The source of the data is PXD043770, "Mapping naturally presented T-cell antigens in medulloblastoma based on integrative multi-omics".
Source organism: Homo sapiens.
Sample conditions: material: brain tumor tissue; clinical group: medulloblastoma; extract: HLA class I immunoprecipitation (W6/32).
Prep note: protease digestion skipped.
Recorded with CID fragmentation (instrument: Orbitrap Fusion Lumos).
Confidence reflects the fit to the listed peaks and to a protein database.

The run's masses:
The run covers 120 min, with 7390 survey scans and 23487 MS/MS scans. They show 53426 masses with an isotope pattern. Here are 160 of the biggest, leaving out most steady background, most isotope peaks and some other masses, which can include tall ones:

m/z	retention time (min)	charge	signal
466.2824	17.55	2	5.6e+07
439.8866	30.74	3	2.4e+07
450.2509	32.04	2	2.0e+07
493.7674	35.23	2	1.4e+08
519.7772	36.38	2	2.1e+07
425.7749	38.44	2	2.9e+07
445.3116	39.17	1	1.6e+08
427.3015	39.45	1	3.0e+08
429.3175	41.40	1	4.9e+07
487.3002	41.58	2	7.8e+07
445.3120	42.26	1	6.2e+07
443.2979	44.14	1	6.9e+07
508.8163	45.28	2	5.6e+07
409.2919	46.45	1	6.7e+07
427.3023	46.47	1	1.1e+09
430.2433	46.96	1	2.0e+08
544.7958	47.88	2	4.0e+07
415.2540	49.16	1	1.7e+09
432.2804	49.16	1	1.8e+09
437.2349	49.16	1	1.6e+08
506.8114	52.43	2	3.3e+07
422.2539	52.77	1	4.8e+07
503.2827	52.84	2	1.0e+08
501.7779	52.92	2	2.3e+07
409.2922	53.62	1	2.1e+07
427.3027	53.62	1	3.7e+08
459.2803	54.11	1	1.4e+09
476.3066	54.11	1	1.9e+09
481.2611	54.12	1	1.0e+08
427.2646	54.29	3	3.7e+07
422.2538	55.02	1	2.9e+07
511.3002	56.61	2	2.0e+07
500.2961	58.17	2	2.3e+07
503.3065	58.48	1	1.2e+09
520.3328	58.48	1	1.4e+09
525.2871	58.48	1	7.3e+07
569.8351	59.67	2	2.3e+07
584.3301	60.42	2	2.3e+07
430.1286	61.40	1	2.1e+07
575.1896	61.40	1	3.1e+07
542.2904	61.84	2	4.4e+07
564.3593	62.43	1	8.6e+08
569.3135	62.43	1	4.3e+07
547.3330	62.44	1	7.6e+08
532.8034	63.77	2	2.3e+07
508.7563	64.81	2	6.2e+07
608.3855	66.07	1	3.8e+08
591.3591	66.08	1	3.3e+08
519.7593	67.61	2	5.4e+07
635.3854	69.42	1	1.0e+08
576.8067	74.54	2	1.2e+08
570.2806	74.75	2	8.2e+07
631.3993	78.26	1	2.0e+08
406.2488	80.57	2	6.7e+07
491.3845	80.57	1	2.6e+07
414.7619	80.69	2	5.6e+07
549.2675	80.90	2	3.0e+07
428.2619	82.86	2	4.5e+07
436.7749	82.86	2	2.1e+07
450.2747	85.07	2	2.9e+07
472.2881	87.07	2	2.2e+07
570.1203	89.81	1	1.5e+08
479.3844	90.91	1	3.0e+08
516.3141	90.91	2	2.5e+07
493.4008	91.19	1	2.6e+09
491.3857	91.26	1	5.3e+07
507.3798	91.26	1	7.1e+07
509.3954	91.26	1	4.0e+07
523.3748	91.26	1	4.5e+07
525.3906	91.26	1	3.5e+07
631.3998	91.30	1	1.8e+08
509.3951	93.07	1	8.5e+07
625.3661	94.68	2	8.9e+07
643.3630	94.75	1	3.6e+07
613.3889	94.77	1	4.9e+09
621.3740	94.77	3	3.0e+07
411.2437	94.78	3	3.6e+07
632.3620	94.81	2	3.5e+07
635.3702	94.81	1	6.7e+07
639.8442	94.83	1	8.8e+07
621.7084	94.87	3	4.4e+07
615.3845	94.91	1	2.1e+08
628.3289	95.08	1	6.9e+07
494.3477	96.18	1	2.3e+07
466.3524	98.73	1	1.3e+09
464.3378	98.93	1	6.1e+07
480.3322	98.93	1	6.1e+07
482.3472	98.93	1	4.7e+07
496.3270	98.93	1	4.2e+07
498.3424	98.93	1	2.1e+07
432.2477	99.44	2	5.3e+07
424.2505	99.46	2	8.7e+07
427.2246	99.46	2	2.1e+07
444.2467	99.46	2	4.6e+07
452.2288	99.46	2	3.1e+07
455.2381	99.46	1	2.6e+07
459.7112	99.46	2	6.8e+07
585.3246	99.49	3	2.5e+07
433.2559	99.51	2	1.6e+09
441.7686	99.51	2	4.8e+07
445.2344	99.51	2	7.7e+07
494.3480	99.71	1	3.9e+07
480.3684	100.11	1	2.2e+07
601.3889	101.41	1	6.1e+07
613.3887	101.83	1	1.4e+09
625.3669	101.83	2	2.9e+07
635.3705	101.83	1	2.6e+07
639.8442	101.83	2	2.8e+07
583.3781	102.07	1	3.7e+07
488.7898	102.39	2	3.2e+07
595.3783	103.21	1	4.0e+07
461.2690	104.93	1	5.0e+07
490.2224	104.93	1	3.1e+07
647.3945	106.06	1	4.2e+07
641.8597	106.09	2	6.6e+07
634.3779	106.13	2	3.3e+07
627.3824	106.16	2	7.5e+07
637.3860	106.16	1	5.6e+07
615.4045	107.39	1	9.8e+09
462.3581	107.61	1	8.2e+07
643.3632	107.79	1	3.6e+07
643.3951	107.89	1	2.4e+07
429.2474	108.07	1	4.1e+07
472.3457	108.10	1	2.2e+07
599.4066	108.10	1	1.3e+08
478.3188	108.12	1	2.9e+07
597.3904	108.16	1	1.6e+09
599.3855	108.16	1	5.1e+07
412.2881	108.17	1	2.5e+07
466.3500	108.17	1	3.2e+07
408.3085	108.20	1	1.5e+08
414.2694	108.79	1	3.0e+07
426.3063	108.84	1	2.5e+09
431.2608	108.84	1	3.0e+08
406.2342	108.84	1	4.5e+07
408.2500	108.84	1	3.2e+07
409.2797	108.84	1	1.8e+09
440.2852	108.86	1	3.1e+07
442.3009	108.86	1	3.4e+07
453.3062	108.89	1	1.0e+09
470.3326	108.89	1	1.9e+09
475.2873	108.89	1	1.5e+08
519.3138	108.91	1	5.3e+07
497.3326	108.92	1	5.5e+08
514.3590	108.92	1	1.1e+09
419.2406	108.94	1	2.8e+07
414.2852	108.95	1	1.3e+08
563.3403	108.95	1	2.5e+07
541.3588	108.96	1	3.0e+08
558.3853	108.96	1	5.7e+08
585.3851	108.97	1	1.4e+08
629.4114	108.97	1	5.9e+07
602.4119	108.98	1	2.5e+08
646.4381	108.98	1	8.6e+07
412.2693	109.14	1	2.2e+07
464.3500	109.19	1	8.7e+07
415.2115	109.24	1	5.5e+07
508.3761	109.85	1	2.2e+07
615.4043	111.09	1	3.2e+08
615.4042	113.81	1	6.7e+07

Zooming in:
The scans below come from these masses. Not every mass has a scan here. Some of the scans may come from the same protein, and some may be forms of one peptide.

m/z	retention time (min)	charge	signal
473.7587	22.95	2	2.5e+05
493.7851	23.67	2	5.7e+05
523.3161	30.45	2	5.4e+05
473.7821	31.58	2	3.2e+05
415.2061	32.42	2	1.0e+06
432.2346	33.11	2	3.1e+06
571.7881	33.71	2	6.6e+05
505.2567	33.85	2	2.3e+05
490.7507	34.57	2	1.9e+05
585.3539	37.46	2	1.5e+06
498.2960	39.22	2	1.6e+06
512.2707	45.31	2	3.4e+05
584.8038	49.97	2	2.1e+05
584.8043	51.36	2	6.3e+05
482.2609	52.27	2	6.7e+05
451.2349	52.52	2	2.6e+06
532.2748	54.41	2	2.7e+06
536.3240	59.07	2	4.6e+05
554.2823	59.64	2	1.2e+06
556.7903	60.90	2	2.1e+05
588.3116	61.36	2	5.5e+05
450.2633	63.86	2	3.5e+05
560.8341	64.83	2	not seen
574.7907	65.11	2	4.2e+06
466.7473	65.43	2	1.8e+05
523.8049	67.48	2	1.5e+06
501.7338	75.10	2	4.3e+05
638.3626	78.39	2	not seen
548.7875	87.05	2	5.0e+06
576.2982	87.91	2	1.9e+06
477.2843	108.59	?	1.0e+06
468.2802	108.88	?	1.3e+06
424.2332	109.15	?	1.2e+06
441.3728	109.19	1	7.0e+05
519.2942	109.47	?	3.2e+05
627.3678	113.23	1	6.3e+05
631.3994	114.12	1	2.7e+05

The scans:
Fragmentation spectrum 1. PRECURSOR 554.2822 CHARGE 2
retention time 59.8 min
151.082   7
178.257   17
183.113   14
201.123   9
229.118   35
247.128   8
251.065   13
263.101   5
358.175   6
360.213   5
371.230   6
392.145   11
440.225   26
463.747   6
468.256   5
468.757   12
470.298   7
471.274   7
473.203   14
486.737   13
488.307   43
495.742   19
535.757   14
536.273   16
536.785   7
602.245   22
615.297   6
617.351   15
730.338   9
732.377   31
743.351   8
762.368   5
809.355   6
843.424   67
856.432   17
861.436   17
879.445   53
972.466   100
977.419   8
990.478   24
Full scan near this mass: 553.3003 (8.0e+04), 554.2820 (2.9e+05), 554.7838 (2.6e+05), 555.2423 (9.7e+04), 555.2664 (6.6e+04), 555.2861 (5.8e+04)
Fragment assignments: 247.128 (y2 +EV); 360.213 (y3 +I); 488.307 (y4 +K); 617.351 (y5 +E); 732.377 (y6 +D); 879.445 (y7 +F); 440.225 (y7²⁺); 229.118 (b2 +EV); 861.436 (b7); 990.478 (b8 +E); 495.742 (b8²⁺); 470.298 (y4-H2O); 358.175 (b3-H2O); 473.203 (b4-H2O); 602.245 (b5-H2O); 730.338 (b6-H2O); 843.424 (b7-H2O); 972.466 (b8-H2O); 486.737 (b8-H2O²⁺); 201.123 (a2); 263.101 (FD internal); 371.230 (EKI internal); 392.145 (FDE internal)
Proposed sequence: EVFDEKIEV
Assignment confidence: 99%
Lower-ranked matches: none

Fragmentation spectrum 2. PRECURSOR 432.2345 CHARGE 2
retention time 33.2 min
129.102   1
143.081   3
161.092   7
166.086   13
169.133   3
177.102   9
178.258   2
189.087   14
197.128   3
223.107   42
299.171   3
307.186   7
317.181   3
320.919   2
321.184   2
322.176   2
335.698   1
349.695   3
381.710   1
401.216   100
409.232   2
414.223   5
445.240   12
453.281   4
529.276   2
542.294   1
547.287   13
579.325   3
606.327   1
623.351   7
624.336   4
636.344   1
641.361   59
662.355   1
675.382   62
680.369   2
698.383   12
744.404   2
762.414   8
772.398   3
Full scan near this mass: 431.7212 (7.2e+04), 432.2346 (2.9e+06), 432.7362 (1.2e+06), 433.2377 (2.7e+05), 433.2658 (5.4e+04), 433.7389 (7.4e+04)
Fragment assignments: 166.086 (y1 +F); 223.107 (y2 +G); 322.176 (y3 +V); 547.287 (y5 +QP); 675.382 (y6 +K); 762.414 (y7 +S); 381.710 (y7²⁺); 189.087 (b2 +TS); 317.181 (b3 +K); 445.240 (b4 +Q); 542.294 (b5 +P); 641.361 (b6 +V); 321.184 (b6²⁺); 698.383 (b7 +G); 349.695 (b7²⁺); 401.216 (y4-H2O); 744.404 (y7-H2O); 299.171 (b3-H2O); 623.351 (b6-H2O); 624.336 (b6-NH3); 680.369 (b7-H2O); 161.092 (a2); 169.133 (PV-CO internal); 197.128 (PV internal); 453.281 (KQPV internal)
Proposed sequence: TSKQPVGF
Assignment confidence: 99%
Lower-ranked matches: none

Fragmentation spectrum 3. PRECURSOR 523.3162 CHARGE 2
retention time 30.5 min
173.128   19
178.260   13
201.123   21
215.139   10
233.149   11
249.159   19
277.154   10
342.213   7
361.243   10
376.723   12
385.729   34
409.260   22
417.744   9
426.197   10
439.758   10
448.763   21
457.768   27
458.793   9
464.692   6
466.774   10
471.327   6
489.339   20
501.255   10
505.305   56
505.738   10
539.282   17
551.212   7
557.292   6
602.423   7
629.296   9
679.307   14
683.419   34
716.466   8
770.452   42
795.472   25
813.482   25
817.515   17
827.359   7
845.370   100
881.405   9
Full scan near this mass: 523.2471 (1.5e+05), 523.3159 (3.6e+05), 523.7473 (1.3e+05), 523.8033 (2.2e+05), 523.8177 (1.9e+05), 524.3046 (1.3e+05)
Fragment assignments: 233.149 (y2 +TL); 361.243 (y3 +K); 489.339 (y4 +K); 602.423 (y5 +I); 716.466 (y6 +N); 817.515 (y7 +T); 409.260 (y7²⁺); 458.793 (y8²⁺ +V); 557.292 (b5); 813.482 (b7 +KK); 457.768 (b8²⁺ +T); 215.139 (y2-H2O); 471.327 (y4-H2O); 426.197 (b4-H2O); 539.282 (b5-H2O); 795.472 (b7-H2O); 448.763 (b8-H2O²⁺); 201.123 (a2)
Proposed sequence: EVTNIKKTL
Assignment confidence: 99%
Lower-ranked matches: none

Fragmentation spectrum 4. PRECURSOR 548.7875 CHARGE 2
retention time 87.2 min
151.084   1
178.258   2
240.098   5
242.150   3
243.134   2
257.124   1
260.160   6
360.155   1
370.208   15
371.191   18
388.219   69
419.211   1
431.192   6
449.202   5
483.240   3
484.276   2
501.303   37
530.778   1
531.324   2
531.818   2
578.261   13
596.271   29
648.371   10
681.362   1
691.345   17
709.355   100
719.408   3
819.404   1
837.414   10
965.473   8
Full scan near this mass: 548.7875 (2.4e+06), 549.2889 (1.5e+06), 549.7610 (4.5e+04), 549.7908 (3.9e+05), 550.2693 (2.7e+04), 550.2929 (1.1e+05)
Fragment assignments: 260.160 (y2 +QL); 388.219 (y3 +Q); 501.303 (y4 +I); 648.371 (y5 +F); 719.408 (y6 +A); 449.202 (b4); 596.271 (b5 +F); 709.355 (b6 +I); 837.414 (b7 +Q); 965.473 (b8 +Q); 242.150 (y2-H2O); 243.134 (y2-NH3); 370.208 (y3-H2O); 371.191 (y3-NH3); 484.276 (y4-NH3); 360.155 (b3-H2O); 431.192 (b4-H2O); 578.261 (b5-H2O); 691.345 (b6-H2O); 819.404 (b7-H2O); 681.362 (a6); 257.124 (QQ internal)
Proposed sequence: ETFAFIQQL
Assignment confidence: 99%
Lower-ranked matches: none

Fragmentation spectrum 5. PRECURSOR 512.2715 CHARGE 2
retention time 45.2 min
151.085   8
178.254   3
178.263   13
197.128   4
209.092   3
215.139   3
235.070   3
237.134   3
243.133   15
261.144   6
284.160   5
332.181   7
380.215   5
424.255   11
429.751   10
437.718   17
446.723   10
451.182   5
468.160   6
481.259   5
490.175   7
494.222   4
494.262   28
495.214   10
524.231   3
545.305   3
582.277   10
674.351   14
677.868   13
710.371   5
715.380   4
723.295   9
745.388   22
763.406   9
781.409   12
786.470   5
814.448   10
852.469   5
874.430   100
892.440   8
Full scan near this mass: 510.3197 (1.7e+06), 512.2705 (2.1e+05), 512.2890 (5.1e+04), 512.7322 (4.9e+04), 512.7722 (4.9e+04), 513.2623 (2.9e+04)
Fragment assignments: 261.144 (y2 +EL); 332.181 (y3 +A); 582.277 (y5 +SY); 710.371 (y6 +K); 781.409 (y7 +A); 243.133 (b2 +EI); 892.440 (b8); 446.723 (b8²⁺); 424.255 (b4-H2O); 674.351 (b6-H2O); 745.388 (b7-H2O); 874.430 (b8-H2O); 437.718 (b8-H2O²⁺); 215.139 (a2); 451.182 (SYAE internal)
Proposed sequence: EIAKSYAEL
Assignment confidence: 99%
Lower-ranked matches: none

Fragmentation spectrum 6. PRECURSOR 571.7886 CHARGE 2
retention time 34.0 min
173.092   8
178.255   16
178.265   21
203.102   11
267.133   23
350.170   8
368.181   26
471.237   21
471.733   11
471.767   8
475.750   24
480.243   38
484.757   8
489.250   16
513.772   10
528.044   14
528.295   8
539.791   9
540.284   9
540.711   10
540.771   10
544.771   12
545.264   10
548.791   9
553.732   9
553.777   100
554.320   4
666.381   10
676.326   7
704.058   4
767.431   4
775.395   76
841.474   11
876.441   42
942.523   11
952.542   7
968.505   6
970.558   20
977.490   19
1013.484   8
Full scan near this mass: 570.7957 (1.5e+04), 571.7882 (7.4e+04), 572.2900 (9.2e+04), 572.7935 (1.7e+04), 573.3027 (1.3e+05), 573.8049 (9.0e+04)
Fragment assignments: 267.133 (y2 +TF); 368.181 (y3 +T); 666.381 (y6 +KAV); 767.431 (y7 +T); 968.505 (y9 +SN); 484.757 (y9²⁺); 676.326 (b7); 775.395 (b8 +V); 876.441 (b9 +T); 977.490 (b10 +T); 489.250 (b10²⁺); 350.170 (y3-H2O); 475.750 (y9-H2O²⁺); 480.243 (b10-H2O²⁺); 203.102 (TT internal)
Proposed sequence: SSSNTKAVTTF
Assignment confidence: 99%
Lower-ranked matches: none

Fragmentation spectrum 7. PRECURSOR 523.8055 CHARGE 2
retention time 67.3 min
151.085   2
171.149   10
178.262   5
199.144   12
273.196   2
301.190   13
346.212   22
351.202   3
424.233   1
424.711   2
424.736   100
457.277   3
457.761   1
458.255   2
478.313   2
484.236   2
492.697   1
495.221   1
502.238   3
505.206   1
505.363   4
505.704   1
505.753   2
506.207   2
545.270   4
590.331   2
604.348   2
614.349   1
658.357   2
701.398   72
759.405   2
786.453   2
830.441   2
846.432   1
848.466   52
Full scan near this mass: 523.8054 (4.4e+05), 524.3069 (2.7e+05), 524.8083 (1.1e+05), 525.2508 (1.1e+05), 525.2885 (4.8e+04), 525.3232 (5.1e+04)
Fragment assignments: 457.277 (y4); 604.348 (y5 +F); 701.398 (y6 +P); 351.202 (y6²⁺); 848.466 (y7 +F); 424.736 (y7²⁺); 199.144 (b2 +VV); 346.212 (b3 +F); 590.331 (b5 +PF); 786.453 (b7 +PV); 171.149 (a2)
Proposed sequence: VVFPFPVNK
Assignment confidence: 99%
Lower-ranked matches: none

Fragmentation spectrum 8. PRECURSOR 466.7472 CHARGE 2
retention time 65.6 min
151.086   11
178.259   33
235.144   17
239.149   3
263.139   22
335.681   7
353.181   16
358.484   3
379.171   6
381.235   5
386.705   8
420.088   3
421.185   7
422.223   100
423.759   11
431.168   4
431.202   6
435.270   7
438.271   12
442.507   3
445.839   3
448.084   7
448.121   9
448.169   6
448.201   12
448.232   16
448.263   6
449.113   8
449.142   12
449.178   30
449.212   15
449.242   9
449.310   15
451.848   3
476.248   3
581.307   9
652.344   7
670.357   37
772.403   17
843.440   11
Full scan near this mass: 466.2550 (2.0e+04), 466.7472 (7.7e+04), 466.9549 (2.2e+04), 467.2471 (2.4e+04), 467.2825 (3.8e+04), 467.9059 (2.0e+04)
Fragment assignments: 476.248 (y5); 670.357 (y7 +PP); 263.139 (b2 +YV); 772.403 (b7); 843.440 (b8 +A); 235.144 (a2); 581.307 (PPPFAA internal)
Proposed sequence: YVPPPFAAA
Assignment confidence: 99%
Lower-ranked matches: none

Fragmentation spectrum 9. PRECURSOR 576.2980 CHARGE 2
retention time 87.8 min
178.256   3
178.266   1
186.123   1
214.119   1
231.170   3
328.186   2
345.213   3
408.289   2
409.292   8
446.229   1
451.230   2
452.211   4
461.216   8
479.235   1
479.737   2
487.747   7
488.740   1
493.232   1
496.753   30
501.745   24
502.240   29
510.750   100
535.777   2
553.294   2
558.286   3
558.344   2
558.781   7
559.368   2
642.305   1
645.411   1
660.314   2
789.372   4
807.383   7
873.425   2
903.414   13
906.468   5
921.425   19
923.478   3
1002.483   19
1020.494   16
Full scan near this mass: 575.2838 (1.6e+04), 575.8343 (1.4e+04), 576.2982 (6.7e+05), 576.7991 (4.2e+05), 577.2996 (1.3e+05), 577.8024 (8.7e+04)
Fragment assignments: 231.170 (y2 +VL); 345.213 (y3 +N); 923.478 (y7); 660.314 (b5); 807.383 (b6 +F); 921.425 (b7 +N); 461.216 (b7²⁺); 1020.494 (b8 +V); 510.750 (b8²⁺); 328.186 (y3-NH3); 642.305 (b5-H2O); 789.372 (b6-H2O); 903.414 (b7-H2O); 452.211 (b7-H2O²⁺); 1002.483 (b8-H2O); 501.745 (b8-H2O²⁺); 502.240 (b8-NH3²⁺); 186.123 (NV-CO internal); 214.119 (NV internal)
Proposed sequence: EVFHFFNVL
Assignment confidence: 99%
Lower-ranked matches: none

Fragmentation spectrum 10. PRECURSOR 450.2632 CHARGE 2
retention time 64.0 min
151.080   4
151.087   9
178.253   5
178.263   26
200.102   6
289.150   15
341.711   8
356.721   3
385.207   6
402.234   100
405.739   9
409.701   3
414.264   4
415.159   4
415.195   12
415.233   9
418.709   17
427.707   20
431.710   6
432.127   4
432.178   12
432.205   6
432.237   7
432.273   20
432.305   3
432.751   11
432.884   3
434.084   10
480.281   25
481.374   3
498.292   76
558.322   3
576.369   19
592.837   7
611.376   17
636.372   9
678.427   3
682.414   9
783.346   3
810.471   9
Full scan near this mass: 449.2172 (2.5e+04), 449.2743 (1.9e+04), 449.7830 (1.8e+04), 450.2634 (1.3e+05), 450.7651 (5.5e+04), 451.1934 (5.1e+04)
Fragment assignments: 289.150 (y3 +AQA); 402.234 (y4 +L); 558.322 (y6 +GV); 498.292 (b5); 611.376 (b6 +L); 682.414 (b7 +A); 810.471 (b8 +Q); 200.102 (y2-H2O); 385.207 (y4-NH3); 480.281 (b5-H2O)
Proposed sequence: EVIGVLAQA
Assignment confidence: 99%
Lower-ranked matches: none

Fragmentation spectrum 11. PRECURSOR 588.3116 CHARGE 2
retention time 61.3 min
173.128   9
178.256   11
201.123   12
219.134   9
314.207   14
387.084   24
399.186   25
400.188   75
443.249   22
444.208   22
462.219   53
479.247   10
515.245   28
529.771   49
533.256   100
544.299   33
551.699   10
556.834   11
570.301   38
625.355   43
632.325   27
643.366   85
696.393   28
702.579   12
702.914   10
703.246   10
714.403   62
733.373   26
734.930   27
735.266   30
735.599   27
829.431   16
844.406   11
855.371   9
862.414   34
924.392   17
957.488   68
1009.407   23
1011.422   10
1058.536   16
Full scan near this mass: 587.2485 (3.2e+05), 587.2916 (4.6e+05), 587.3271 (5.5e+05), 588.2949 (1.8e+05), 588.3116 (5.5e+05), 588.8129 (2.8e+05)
Fragment assignments: 219.134 (y2 +TV); 462.219 (y4 +DQ); 533.256 (y5 +A); 632.325 (y6 +V); 733.373 (y7 +T); 862.414 (y8 +E); 201.123 (b2 +TV); 314.207 (b3 +I); 443.249 (b4 +E); 544.299 (b5 +T); 643.366 (b6 +V); 714.403 (b7 +A); 829.431 (b8 +D); 957.488 (b9 +Q); 1058.536 (b10 +T); 444.208 (y4-H2O); 515.245 (y5-H2O); 844.406 (y8-H2O); 625.355 (b6-H2O); 696.393 (b7-H2O); 173.128 (a2)
Proposed sequence: TVIETVADQTV
Assignment confidence: 99%
Lower-ranked matches: none

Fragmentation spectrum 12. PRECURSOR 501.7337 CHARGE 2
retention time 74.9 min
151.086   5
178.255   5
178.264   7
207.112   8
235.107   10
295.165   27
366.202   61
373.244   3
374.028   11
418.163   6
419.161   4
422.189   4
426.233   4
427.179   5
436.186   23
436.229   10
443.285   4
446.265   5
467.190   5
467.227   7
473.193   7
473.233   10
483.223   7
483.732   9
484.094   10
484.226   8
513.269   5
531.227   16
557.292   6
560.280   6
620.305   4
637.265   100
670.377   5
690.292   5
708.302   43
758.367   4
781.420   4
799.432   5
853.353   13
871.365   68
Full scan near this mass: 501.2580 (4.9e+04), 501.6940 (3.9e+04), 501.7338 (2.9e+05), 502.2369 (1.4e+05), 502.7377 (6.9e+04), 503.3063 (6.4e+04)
Fragment assignments: 295.165 (y2 +YL); 366.202 (y3 +A); 513.269 (y4 +F); 419.161 (b4); 637.265 (b6 +AF); 708.302 (b7 +A); 871.365 (b8 +Y); 690.292 (b7-H2O); 853.353 (b8-H2O); 207.112 (AY-CO internal); 235.107 (AY internal)
Proposed sequence: EAAM[Oxidation]AFAYL
Assignment confidence: 99%
Lower-ranked matches: none

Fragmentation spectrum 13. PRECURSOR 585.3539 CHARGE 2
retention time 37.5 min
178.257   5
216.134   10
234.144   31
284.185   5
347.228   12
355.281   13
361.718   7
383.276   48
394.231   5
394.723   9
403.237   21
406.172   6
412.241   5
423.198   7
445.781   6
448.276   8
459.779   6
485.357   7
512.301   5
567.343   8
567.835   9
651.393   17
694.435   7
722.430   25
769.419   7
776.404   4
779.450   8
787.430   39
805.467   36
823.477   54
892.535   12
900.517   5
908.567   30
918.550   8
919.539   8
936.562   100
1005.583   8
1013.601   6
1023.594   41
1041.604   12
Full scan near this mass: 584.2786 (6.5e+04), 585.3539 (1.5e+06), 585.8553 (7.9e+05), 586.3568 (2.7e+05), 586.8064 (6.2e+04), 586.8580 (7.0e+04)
Fragment assignments: 234.144 (y2 +SK); 347.228 (y3 +I); 448.276 (y4 +T); 787.430 (y8); 900.517 (y9 +L); 1013.601 (y10 +L); 383.276 (b3 +RLL); 651.393 (b6 +PGN); 722.430 (b7 +A); 361.718 (b7²⁺); 823.477 (b8 +T); 412.241 (b8²⁺); 936.562 (b9 +I); 1023.594 (b10 +S); 512.301 (b10²⁺); 216.134 (y2-H2O); 769.419 (y8-H2O); 805.467 (b8-H2O); 403.237 (b8-H2O²⁺); 918.550 (b9-H2O); 919.539 (b9-NH3); 459.779 (b9-H2O²⁺); 1005.583 (b10-H2O); 355.281 (a3); 694.435 (a7); 908.567 (a9)
Proposed sequence: RLLPGNATISK
Assignment confidence: 99%
Lower-ranked matches: none

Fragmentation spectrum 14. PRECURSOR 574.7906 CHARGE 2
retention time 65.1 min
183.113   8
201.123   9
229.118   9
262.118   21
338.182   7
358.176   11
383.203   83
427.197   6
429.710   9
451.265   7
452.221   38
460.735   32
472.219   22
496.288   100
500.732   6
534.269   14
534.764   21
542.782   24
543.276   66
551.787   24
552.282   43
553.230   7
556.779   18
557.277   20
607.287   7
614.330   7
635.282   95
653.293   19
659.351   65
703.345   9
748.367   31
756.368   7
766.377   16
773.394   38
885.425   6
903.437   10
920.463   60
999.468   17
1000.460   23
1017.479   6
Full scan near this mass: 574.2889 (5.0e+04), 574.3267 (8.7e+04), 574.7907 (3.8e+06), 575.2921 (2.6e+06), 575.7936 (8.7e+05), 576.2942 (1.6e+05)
Fragment assignments: 383.203 (y3 +HNI); 496.288 (y4 +I); 659.351 (y5 +Y); 773.394 (y6 +N); 920.463 (y7 +F); 460.735 (y7²⁺); 229.118 (b2 +EV); 653.293 (b5 +FNY); 766.377 (b6 +I); 903.437 (b7 +H); 452.221 (b7²⁺); 1017.479 (b8 +N); 756.368 (y6-NH3); 358.176 (b3-H2O); 472.219 (b4-H2O); 635.282 (b5-H2O); 748.367 (b6-H2O); 885.425 (b7-H2O); 999.468 (b8-H2O); 1000.460 (b8-NH3); 500.732 (b8-NH3²⁺); 201.123 (a2); 262.118 (FN internal)
Proposed sequence: EVFNYIHNI
Assignment confidence: 99%
Lower-ranked matches: none

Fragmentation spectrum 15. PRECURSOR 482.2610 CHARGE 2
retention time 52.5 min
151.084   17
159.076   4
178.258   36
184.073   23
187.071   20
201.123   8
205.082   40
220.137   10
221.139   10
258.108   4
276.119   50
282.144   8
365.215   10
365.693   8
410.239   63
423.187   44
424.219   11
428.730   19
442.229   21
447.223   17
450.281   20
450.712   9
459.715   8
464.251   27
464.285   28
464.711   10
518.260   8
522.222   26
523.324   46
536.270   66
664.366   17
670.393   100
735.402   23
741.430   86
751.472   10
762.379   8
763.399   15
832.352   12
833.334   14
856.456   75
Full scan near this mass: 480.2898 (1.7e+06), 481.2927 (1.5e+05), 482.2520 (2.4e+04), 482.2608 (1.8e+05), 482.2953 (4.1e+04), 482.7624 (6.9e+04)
Fragment assignments: 205.082 (y2 +DA); 276.119 (y3 +A); 423.187 (y4 +F); 536.270 (y5 +L); 664.366 (y6 +K); 735.402 (y7 +A); 187.071 (y2-H2O); 258.108 (y3-H2O); 518.260 (y5-H2O); 282.144 (b3-H2O); 410.239 (b4-H2O); 523.324 (b5-H2O); 670.393 (b6-H2O); 741.430 (b7-H2O); 856.456 (b8-H2O); 428.730 (b8-H2O²⁺); 201.123 (a2); 447.223 (LFAD internal)
Proposed sequence: EVAKLFADA
Assignment confidence: 99%
Lower-ranked matches: none

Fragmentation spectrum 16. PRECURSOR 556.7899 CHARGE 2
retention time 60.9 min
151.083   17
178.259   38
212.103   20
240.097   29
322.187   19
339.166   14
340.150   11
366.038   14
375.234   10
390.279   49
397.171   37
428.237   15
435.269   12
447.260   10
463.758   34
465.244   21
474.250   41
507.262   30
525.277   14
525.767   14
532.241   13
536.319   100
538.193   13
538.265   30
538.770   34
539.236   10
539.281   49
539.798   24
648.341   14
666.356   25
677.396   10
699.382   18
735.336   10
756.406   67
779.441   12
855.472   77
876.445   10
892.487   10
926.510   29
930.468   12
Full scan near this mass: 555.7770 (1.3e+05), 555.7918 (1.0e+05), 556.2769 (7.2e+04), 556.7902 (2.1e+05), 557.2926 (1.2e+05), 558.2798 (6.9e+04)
Fragment assignments: 322.187 (y2 +RF); 435.269 (y3 +I); 536.319 (y4 +T); 699.382 (y5 +Y); 756.406 (y6 +G); 855.472 (y7 +V); 428.237 (y7²⁺); 474.250 (b8²⁺); 240.097 (b2-H2O); 339.166 (b3-H2O); 340.150 (b3-NH3); 397.171 (b4-NH3); 930.468 (b8-NH3); 465.244 (b8-H2O²⁺)
Proposed sequence: QEVGYTIRF
Assignment confidence: 99%
Lower-ranked matches: none

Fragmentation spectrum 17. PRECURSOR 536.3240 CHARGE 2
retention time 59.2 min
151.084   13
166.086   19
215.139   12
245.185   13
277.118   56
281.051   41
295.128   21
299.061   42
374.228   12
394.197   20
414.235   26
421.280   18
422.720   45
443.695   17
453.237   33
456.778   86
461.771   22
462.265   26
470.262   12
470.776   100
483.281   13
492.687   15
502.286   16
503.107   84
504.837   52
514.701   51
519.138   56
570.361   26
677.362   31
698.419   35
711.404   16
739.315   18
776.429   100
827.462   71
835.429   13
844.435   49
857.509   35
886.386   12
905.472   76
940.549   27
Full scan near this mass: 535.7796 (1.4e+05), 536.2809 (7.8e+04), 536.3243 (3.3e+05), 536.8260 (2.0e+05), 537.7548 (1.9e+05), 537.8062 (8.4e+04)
Fragment assignments: 245.185 (y2 +LL); 374.228 (y3 +E); 502.286 (y4 +Q); 857.509 (y7 +KNI); 215.139 (b2 +IT); 570.361 (b5 +KNI); 698.419 (b6 +Q); 827.462 (b7 +E); 414.235 (b7²⁺); 940.549 (b8 +L); 470.776 (b8²⁺); 711.404 (y6-H2O); 461.771 (b8-H2O²⁺); 462.265 (b8-NH3²⁺)
Proposed sequence: ITKNIQELL
Assignment confidence: 98%
Lower-ranked matches: none
Probable co-eluting peptide: ASNKYLVEF, 2+, precursor 535.78. Ions: 166.086 (y1); 295.128 (y2); 394.197 (y3); 677.362 (b6); 776.429 (b7); 905.472 (b8)

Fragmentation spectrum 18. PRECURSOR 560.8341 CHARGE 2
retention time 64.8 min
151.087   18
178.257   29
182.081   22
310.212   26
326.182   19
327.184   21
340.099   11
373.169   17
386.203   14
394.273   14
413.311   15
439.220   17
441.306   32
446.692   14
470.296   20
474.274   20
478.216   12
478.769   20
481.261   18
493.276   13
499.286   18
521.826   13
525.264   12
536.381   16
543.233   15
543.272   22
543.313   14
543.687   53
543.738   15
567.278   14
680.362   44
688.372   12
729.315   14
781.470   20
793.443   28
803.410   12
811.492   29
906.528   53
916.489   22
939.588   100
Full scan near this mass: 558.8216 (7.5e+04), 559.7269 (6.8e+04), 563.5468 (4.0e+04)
Fragment assignments: 182.081 (y1 +Y); 439.220 (y3 +EK); 567.278 (y4 +Q); 680.362 (y5 +L); 793.443 (y6 +I); 906.528 (y7 +L); 441.306 (b4); 811.492 (b7 +LQE); 939.588 (b8 +K); 470.296 (b8²⁺); 310.212 (b3-H2O); 536.381 (b5-H2O); 413.311 (a4); 386.203 (QEK internal); 499.286 (LQEK internal)
Proposed sequence: LTLILQEKY
Assignment confidence: 99%
Lower-ranked matches: none

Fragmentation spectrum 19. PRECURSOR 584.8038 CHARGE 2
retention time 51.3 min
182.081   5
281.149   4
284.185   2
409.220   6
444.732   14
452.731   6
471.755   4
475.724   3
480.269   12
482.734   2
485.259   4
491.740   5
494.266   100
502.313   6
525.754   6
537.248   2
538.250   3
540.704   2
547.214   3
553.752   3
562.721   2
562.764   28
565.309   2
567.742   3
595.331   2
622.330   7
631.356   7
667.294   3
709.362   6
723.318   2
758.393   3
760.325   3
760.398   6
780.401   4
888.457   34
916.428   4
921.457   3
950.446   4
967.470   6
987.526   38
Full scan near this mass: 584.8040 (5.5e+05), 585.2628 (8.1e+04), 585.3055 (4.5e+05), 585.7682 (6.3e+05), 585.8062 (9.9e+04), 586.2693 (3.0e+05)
Fragment assignments: 182.081 (y1 +Y); 281.149 (y2 +V); 538.250 (y4 +EQ); 667.294 (y5 +E); 502.313 (b4); 631.356 (b5 +E); 760.398 (b6 +E); 888.457 (b7 +Q); 444.732 (b7²⁺); 987.526 (b8 +V); 494.266 (b8²⁺); 485.259 (b8-H2O²⁺)
Proposed sequence: RVFVEEQVY
Assignment confidence: 99%
Lower-ranked matches: none

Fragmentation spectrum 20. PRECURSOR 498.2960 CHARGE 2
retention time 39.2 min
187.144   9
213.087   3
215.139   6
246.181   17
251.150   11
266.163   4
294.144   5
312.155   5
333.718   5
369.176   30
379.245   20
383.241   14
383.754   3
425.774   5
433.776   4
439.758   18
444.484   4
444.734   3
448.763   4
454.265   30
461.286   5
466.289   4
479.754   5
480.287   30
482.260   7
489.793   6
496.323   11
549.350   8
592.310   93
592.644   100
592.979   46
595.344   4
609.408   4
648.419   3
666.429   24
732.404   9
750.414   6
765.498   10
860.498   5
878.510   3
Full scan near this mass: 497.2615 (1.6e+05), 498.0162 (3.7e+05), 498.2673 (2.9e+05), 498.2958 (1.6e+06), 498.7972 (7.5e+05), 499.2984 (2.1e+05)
Fragment assignments: 246.181 (y2 +KV); 383.241 (y3 +H); 496.323 (y4 +L); 609.408 (y5 +I); 666.429 (y6 +G); 333.718 (y6²⁺); 765.498 (y7 +V); 433.776 (y8²⁺ +T); 750.414 (b7); 878.510 (b8 +K); 439.758 (b8²⁺); 213.087 (b2-H2O); 312.155 (b3-H2O); 369.176 (b4-H2O); 482.260 (b5-H2O); 595.344 (b6-H2O); 732.404 (b7-H2O); 860.498 (b8-H2O); 379.245 (LHK internal)
Proposed sequence: ETVGILHKV
Assignment confidence: 99%
Lower-ranked matches: none

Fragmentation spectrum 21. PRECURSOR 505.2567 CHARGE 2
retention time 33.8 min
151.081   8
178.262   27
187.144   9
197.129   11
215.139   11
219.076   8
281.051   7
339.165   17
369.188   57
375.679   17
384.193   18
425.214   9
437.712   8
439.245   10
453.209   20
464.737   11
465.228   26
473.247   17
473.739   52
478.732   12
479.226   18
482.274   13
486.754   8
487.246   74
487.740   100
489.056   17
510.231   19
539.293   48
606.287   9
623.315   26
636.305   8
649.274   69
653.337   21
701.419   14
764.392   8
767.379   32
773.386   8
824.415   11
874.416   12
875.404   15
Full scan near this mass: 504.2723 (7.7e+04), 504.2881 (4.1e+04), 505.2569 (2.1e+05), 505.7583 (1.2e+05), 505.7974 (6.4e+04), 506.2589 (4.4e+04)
Fragment assignments: 369.188 (y3 +HNV); 482.274 (y4 +L); 539.293 (y5 +G); 653.337 (y6 +N); 767.379 (y7 +N); 384.193 (y7²⁺); 636.305 (y6-NH3); 375.679 (y7-NH3²⁺); 339.165 (b3-H2O); 453.209 (b4-H2O); 510.231 (b5-H2O); 623.315 (b6-H2O); 874.416 (b8-H2O); 875.404 (b8-NH3); 437.712 (b8-H2O²⁺); 215.139 (a2)
Proposed sequence: EINNGLHNV
Assignment confidence: 99%
Lower-ranked matches: none

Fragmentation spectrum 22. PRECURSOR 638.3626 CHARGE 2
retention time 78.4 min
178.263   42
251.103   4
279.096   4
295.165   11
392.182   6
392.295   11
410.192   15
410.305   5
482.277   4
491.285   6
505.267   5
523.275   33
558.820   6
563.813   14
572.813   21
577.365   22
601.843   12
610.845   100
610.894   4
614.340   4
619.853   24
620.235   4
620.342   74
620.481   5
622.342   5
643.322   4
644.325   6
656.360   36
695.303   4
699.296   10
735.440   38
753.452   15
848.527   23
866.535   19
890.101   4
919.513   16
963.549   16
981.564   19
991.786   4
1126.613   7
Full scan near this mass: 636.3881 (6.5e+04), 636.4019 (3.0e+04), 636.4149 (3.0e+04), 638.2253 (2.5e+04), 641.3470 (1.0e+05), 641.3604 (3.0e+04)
Fragment assignments: 295.165 (y2 +YL); 410.192 (y3 +D); 523.275 (y4 +I); 622.342 (y5 +V); 919.513 (y8 +PSL); 753.452 (b7); 866.535 (b8 +I); 981.564 (b9 +D); 491.285 (b9²⁺); 572.813 (b10²⁺ +Y); 392.182 (y3-H2O); 505.267 (y4-H2O); 848.527 (b8-H2O); 963.549 (b9-H2O); 482.277 (b9-H2O²⁺); 1126.613 (b10-H2O); 563.813 (b10-H2O²⁺); 251.103 (DY-CO internal); 279.096 (DY internal)
Proposed sequence: EVKPSLVIDYL
Assignment confidence: 98%
Lower-ranked matches: none

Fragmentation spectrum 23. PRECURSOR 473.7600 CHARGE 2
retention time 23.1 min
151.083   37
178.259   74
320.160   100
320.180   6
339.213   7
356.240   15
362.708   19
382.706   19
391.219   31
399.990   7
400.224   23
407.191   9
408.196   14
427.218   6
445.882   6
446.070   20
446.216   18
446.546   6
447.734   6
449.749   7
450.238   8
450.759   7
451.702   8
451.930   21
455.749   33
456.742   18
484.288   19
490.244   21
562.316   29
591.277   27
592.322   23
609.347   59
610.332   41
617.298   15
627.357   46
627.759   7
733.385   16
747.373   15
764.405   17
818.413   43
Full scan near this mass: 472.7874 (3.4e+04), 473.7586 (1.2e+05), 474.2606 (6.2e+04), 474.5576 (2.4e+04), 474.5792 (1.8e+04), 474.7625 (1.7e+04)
Fragment assignments: 320.160 (y3 +PGF); 407.191 (y4 +S); 591.277 (y6 +PS); 747.373 (y7 +R); 818.413 (y8 +A); 356.240 (b3 +KAR); 627.357 (b6 +PSS); 362.708 (b7²⁺ +P); 391.219 (b8²⁺ +G); 339.213 (b3-NH3); 609.347 (b6-H2O); 610.332 (b6-NH3); 764.405 (b8-NH3); 382.706 (b8-NH3²⁺)
Proposed sequence: KARPSSPGF
Assignment confidence: 99%
Lower-ranked matches: none

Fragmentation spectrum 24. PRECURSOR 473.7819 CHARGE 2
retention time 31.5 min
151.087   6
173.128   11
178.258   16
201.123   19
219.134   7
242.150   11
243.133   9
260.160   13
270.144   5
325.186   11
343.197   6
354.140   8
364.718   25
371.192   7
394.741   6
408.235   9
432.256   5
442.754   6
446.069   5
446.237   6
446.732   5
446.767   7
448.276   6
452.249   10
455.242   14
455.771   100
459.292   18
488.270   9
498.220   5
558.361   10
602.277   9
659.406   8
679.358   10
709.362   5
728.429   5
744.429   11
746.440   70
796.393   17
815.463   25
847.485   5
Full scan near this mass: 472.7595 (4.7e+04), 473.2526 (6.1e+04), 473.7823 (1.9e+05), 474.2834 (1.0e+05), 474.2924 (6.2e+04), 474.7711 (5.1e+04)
Fragment assignments: 459.292 (y4); 558.361 (y5 +V); 659.406 (y6 +T); 746.440 (y7 +S); 847.485 (y8 +T); 201.123 (b2 +VT); 488.270 (b5 +STV); 744.429 (b7 +KQ); 815.463 (b8 +A); 408.235 (b8²⁺); 728.429 (y7-H2O); 364.718 (y7-H2O²⁺); 270.144 (b3-H2O); 371.192 (b4-H2O); 173.128 (a2); 260.160 (a3)
Proposed sequence: VTSTVKQAL
Assignment confidence: 99%
Lower-ranked matches: none

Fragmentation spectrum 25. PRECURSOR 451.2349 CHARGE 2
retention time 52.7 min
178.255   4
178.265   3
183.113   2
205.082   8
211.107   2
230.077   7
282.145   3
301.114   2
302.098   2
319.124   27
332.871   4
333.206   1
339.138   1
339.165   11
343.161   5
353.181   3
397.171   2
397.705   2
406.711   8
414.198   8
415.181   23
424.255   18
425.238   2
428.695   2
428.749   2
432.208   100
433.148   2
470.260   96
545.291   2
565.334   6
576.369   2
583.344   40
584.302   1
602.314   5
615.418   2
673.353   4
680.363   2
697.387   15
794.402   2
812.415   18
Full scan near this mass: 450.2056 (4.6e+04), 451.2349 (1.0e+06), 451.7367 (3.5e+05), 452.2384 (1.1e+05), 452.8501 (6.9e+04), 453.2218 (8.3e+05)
Fragment assignments: 205.082 (y2 +DA); 319.124 (y3 +N); 432.208 (y4 +I); 545.291 (y5 +I); 602.314 (y6 +G); 673.353 (y7 +A); 470.260 (b5); 583.344 (b6 +I); 697.387 (b7 +N); 812.415 (b8 +D); 301.114 (y3-H2O); 302.098 (y3-NH3); 414.198 (y4-H2O); 415.181 (y4-NH3); 584.302 (y6-H2O); 211.107 (b2-H2O); 282.145 (b3-H2O); 339.165 (b4-H2O); 565.334 (b6-H2O); 680.363 (b7-NH3); 794.402 (b8-H2O); 230.077 (ND internal); 343.161 (IND internal)
Proposed sequence: EVAGIINDA
Assignment confidence: 99%
Lower-ranked matches: none

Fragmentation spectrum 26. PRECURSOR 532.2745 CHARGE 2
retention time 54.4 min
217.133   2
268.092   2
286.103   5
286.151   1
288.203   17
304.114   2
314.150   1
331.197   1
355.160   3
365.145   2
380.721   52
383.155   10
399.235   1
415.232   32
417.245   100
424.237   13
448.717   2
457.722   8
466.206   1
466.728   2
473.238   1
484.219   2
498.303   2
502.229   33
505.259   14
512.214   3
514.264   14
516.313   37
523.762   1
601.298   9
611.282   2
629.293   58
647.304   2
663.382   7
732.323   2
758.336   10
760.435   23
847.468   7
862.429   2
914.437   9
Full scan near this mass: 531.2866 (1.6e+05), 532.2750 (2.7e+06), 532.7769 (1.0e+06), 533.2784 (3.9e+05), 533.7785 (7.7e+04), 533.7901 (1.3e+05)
Fragment assignments: 288.203 (y2 +RL); 417.245 (y3 +E); 516.313 (y4 +V); 663.382 (y5 +F); 760.435 (y6 +P); 380.721 (y6²⁺); 847.468 (y7 +S); 424.237 (y7²⁺); 304.114 (b3 +ESS); 647.304 (b6 +PFV); 466.728 (b8²⁺ +ER); 399.235 (y3-H2O); 498.303 (y4-H2O); 415.232 (y7-H2O²⁺); 286.103 (b3-H2O); 383.155 (b4-H2O); 629.293 (b6-H2O); 758.336 (b7-H2O); 914.437 (b8-H2O); 457.722 (b8-H2O²⁺); 523.762 (precursor-NH3²⁺); 286.151 (ER internal); 473.238 (PFVE internal)
Proposed sequence: ESSPFVERL
Assignment confidence: 99%
Lower-ranked matches: none

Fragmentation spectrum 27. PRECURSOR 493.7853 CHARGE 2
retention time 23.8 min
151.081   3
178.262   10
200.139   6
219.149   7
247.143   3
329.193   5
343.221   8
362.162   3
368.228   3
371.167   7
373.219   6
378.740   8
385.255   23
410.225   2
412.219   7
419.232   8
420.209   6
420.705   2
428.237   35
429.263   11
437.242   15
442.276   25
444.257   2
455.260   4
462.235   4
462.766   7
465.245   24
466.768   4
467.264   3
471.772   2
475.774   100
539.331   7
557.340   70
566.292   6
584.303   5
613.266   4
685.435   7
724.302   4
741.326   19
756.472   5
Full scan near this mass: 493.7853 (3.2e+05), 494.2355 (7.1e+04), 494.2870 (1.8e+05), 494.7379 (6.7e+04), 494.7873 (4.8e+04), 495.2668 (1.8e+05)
Fragment assignments: 385.255 (y3 +PRL); 557.340 (y5 +AT); 685.435 (y6 +K); 343.221 (y6²⁺); 756.472 (y7 +A); 378.740 (y7²⁺); 429.263 (y8²⁺ +T); 428.237 (b8²⁺); 368.228 (y3-NH3); 539.331 (y5-H2O); 412.219 (b4-H2O); 584.303 (b6-H2O); 419.232 (b8-H2O²⁺); 200.139 (AK internal)
Proposed sequence: ETAKATPRL
Assignment confidence: 99%
Lower-ranked matches: none

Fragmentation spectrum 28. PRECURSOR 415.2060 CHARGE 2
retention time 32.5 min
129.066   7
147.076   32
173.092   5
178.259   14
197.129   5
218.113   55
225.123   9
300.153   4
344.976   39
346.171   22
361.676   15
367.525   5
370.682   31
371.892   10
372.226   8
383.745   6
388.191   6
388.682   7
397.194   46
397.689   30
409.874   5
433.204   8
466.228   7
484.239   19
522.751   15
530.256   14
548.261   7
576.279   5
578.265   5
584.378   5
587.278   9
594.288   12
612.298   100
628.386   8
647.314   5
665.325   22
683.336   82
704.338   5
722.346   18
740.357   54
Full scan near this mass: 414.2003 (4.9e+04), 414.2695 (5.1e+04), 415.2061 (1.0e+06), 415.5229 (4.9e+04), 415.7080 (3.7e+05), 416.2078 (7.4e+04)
Fragment assignments: 147.076 (y2 +GA); 218.113 (y3 +A); 346.171 (y4 +Q); 433.204 (y5 +S); 530.256 (y6 +P); 587.278 (y7 +G); 300.153 (b3 +ELG); 484.239 (b5 +PS); 612.298 (b6 +Q); 683.336 (b7 +A); 740.357 (b8 +G); 129.066 (y2-H2O); 225.123 (b2-H2O); 466.228 (b5-H2O); 594.288 (b6-H2O); 665.325 (b7-H2O); 722.346 (b8-H2O)
Proposed sequence: ELGPSQAGA
Assignment confidence: 99%
Lower-ranked matches: none

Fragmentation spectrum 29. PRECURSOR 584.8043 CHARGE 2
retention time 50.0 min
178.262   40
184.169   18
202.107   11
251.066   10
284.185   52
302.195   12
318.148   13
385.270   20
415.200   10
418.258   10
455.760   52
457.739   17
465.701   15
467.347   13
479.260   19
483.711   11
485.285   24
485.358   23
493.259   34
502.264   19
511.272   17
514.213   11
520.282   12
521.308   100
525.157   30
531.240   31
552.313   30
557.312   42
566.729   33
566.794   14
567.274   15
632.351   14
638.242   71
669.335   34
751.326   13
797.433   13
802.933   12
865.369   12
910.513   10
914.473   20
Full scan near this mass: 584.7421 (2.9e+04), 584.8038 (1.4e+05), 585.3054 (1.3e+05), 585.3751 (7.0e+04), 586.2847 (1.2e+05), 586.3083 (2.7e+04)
Fragment assignments: 669.335 (y5); 797.433 (y6 +K); 910.513 (y7 +L); 455.760 (y7²⁺); 520.282 (y8²⁺ +E); 502.264 (b8²⁺); 511.272 (y8-H2O²⁺); 914.473 (b7-H2O); 457.739 (b7-H2O²⁺); 493.259 (b8-H2O²⁺)
Proposed sequence: EELKRFEAF
Assignment confidence: 99%
Lower-ranked matches: none

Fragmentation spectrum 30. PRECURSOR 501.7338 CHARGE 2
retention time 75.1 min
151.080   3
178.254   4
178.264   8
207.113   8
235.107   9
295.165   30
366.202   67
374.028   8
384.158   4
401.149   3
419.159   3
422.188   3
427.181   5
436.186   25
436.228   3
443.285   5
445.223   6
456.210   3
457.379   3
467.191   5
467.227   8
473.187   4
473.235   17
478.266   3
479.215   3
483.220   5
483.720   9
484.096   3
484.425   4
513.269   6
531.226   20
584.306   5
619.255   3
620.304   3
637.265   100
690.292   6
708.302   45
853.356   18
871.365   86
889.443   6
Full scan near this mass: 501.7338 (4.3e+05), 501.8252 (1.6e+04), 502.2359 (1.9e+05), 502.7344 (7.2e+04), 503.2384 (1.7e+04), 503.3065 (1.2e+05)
The same precursor as scan 12 and at about the same time. Recurring here: that scan's b4, b6, b7, b8, y2, y3 and y4.
Fragment assignments: 295.165 (y2 +YL); 366.202 (y3 +A); 513.269 (y4 +F); 584.306 (y5 +A); 419.159 (b4); 637.265 (b6 +AF); 708.302 (b7 +A); 871.365 (b8 +Y); 401.149 (b4-H2O); 619.255 (b6-H2O); 690.292 (b7-H2O); 853.356 (b8-H2O); 207.113 (AY-CO internal); 235.107 (AY internal)
Proposed sequence: EAAM[Oxidation]AFAYL
Assignment confidence: 99%
Lower-ranked matches: none

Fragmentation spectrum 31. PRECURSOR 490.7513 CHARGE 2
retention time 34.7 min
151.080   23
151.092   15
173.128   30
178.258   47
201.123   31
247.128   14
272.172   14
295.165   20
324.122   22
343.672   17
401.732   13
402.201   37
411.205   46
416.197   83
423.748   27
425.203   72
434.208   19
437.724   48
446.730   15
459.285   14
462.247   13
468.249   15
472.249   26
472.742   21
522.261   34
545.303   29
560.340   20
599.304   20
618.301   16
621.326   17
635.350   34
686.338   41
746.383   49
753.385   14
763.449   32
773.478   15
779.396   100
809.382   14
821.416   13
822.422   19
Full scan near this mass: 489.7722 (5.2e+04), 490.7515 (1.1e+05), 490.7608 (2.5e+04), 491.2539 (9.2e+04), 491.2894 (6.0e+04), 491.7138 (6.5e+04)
Fragment assignments: 295.165 (y2 +YL); 822.422 (y6); 462.247 (b4); 599.304 (b5 +H); 686.338 (b6 +S); 343.672 (b6²⁺); 425.203 (b7²⁺ +Y); 416.197 (b7-H2O²⁺)
Proposed sequence: SAFRHSYL
Assignment confidence: 98%
Lower-ranked matches: none

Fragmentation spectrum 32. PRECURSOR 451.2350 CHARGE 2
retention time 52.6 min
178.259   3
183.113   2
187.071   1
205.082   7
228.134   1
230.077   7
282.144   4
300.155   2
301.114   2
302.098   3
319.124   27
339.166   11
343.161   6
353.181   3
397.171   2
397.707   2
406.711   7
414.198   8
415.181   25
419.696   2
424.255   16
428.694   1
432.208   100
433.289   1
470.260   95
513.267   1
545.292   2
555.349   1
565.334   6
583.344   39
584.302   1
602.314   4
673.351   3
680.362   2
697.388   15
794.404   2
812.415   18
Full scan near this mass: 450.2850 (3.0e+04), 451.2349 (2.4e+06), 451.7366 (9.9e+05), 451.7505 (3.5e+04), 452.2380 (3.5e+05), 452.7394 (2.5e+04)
The same precursor as scan 25 and at about the same time. The peaks in common include that scan's b7, b8, y2, y3, y4, y5, y6 and y7.
Fragment assignments: 205.082 (y2 +DA); 319.124 (y3 +N); 432.208 (y4 +I); 545.292 (y5 +I); 602.314 (y6 +G); 673.351 (y7 +A); 300.155 (b3 +EVA); 470.260 (b5 +GI); 583.344 (b6 +I); 697.388 (b7 +N); 812.415 (b8 +D); 187.071 (y2-H2O); 301.114 (y3-H2O); 302.098 (y3-NH3); 414.198 (y4-H2O); 415.181 (y4-NH3); 584.302 (y6-H2O); 282.144 (b3-H2O); 339.166 (b4-H2O); 565.334 (b6-H2O); 680.362 (b7-NH3); 794.404 (b8-H2O); 555.349 (a6); 228.134 (IN internal); 230.077 (ND internal); 343.161 (IND internal)
Proposed sequence: EVAGIINDA
Assignment confidence: 99%
Lower-ranked matches: none

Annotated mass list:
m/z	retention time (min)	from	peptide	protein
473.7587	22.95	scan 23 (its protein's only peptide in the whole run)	KARPSSPGF	FCGRT (rests on one peptide)
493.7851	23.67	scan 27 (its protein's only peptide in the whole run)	ETAKATPRL	TCOF1 (rests on one peptide)
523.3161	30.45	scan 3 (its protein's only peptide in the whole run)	EVTNIKKTL	COPS7B (rests on one peptide)
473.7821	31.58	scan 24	VTSTVKQAL	SRPRA
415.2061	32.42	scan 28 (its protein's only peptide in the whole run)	ELGPSQAGA	CNPY3 (rests on one peptide)
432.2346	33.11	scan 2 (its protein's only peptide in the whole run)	TSKQPVGF	RBPMS (rests on one peptide)
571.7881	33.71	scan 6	SSSNTKAVTTF	MYCN
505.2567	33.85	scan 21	EINNGLHNV	SYNE2
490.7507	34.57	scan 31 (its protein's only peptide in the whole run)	SAFRHSYL	UBA7 (rests on one peptide)
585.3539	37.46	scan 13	RLLPGNATISK	PARP14
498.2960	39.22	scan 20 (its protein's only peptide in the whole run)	ETVGILHKV	GRAMD2B (rests on one peptide)
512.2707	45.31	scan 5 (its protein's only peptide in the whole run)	EIAKSYAEL	USP15 (rests on one peptide)
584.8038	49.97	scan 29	EELKRFEAF	SYNE2
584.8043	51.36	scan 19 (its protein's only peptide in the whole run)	RVFVEEQVY	ALDH1A3 (rests on one peptide)
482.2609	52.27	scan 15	EVAKLFADA	PAPSS2 (or a close relative)
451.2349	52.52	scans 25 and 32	EVAGIINDA	CKAP5
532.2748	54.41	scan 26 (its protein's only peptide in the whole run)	ESSPFVERL	HSP90B1 (rests on one peptide)
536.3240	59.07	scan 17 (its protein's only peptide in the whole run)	ITKNIQELL	GIT2 (rests on one peptide)
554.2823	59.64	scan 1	EVFDEKIEV	AKAP12
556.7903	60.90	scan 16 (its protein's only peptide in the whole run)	QEVGYTIRF	DHX8 (rests on one peptide)
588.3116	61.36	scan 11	TVIETVADQTV	REEP3
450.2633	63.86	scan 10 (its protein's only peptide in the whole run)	EVIGVLAQA	FRY (rests on one peptide)
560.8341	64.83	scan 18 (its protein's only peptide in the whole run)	LTLILQEKY	BTG3 (rests on one peptide)
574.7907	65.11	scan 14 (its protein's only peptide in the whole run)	EVFNYIHNI	VPS8 (rests on one peptide)
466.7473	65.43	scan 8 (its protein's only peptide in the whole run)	YVPPPFAAA	SUCLG1 (rests on one peptide)
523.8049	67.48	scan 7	VVFPFPVNK	MYCN
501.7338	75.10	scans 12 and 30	EAAM[Oxidation]AFAYL	WDR6
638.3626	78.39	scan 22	EVKPSLVIDYL	PARP14
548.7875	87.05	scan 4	ETFAFIQQL	SYNE2
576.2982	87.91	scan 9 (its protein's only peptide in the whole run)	EVFHFFNVL	EAPP (rests on one peptide)
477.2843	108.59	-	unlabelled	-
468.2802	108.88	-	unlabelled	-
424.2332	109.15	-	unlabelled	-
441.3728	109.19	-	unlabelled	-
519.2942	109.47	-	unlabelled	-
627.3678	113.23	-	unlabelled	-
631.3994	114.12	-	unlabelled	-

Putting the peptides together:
- Scans 4, 21 and 29: 3 peptides of Nesprin-2 (SYNE2, Q8WXH0). These scans cover residues 3694-3702, 6019-6027 and 6174-6182 of its 6885 residues.
- Scans 6 and 7: 2 peptides of N-myc proto-oncogene protein (MYCN, P04198). These scans cover residues 191-199 and 287-297 of its 464 residues.
- Scans 13 and 22: 2 peptides of Protein mono-ADP-ribosyltransferase PARP14 (PARP14, Q460N5). These scans cover residues 676-686 and 858-868 of its 1801 residues.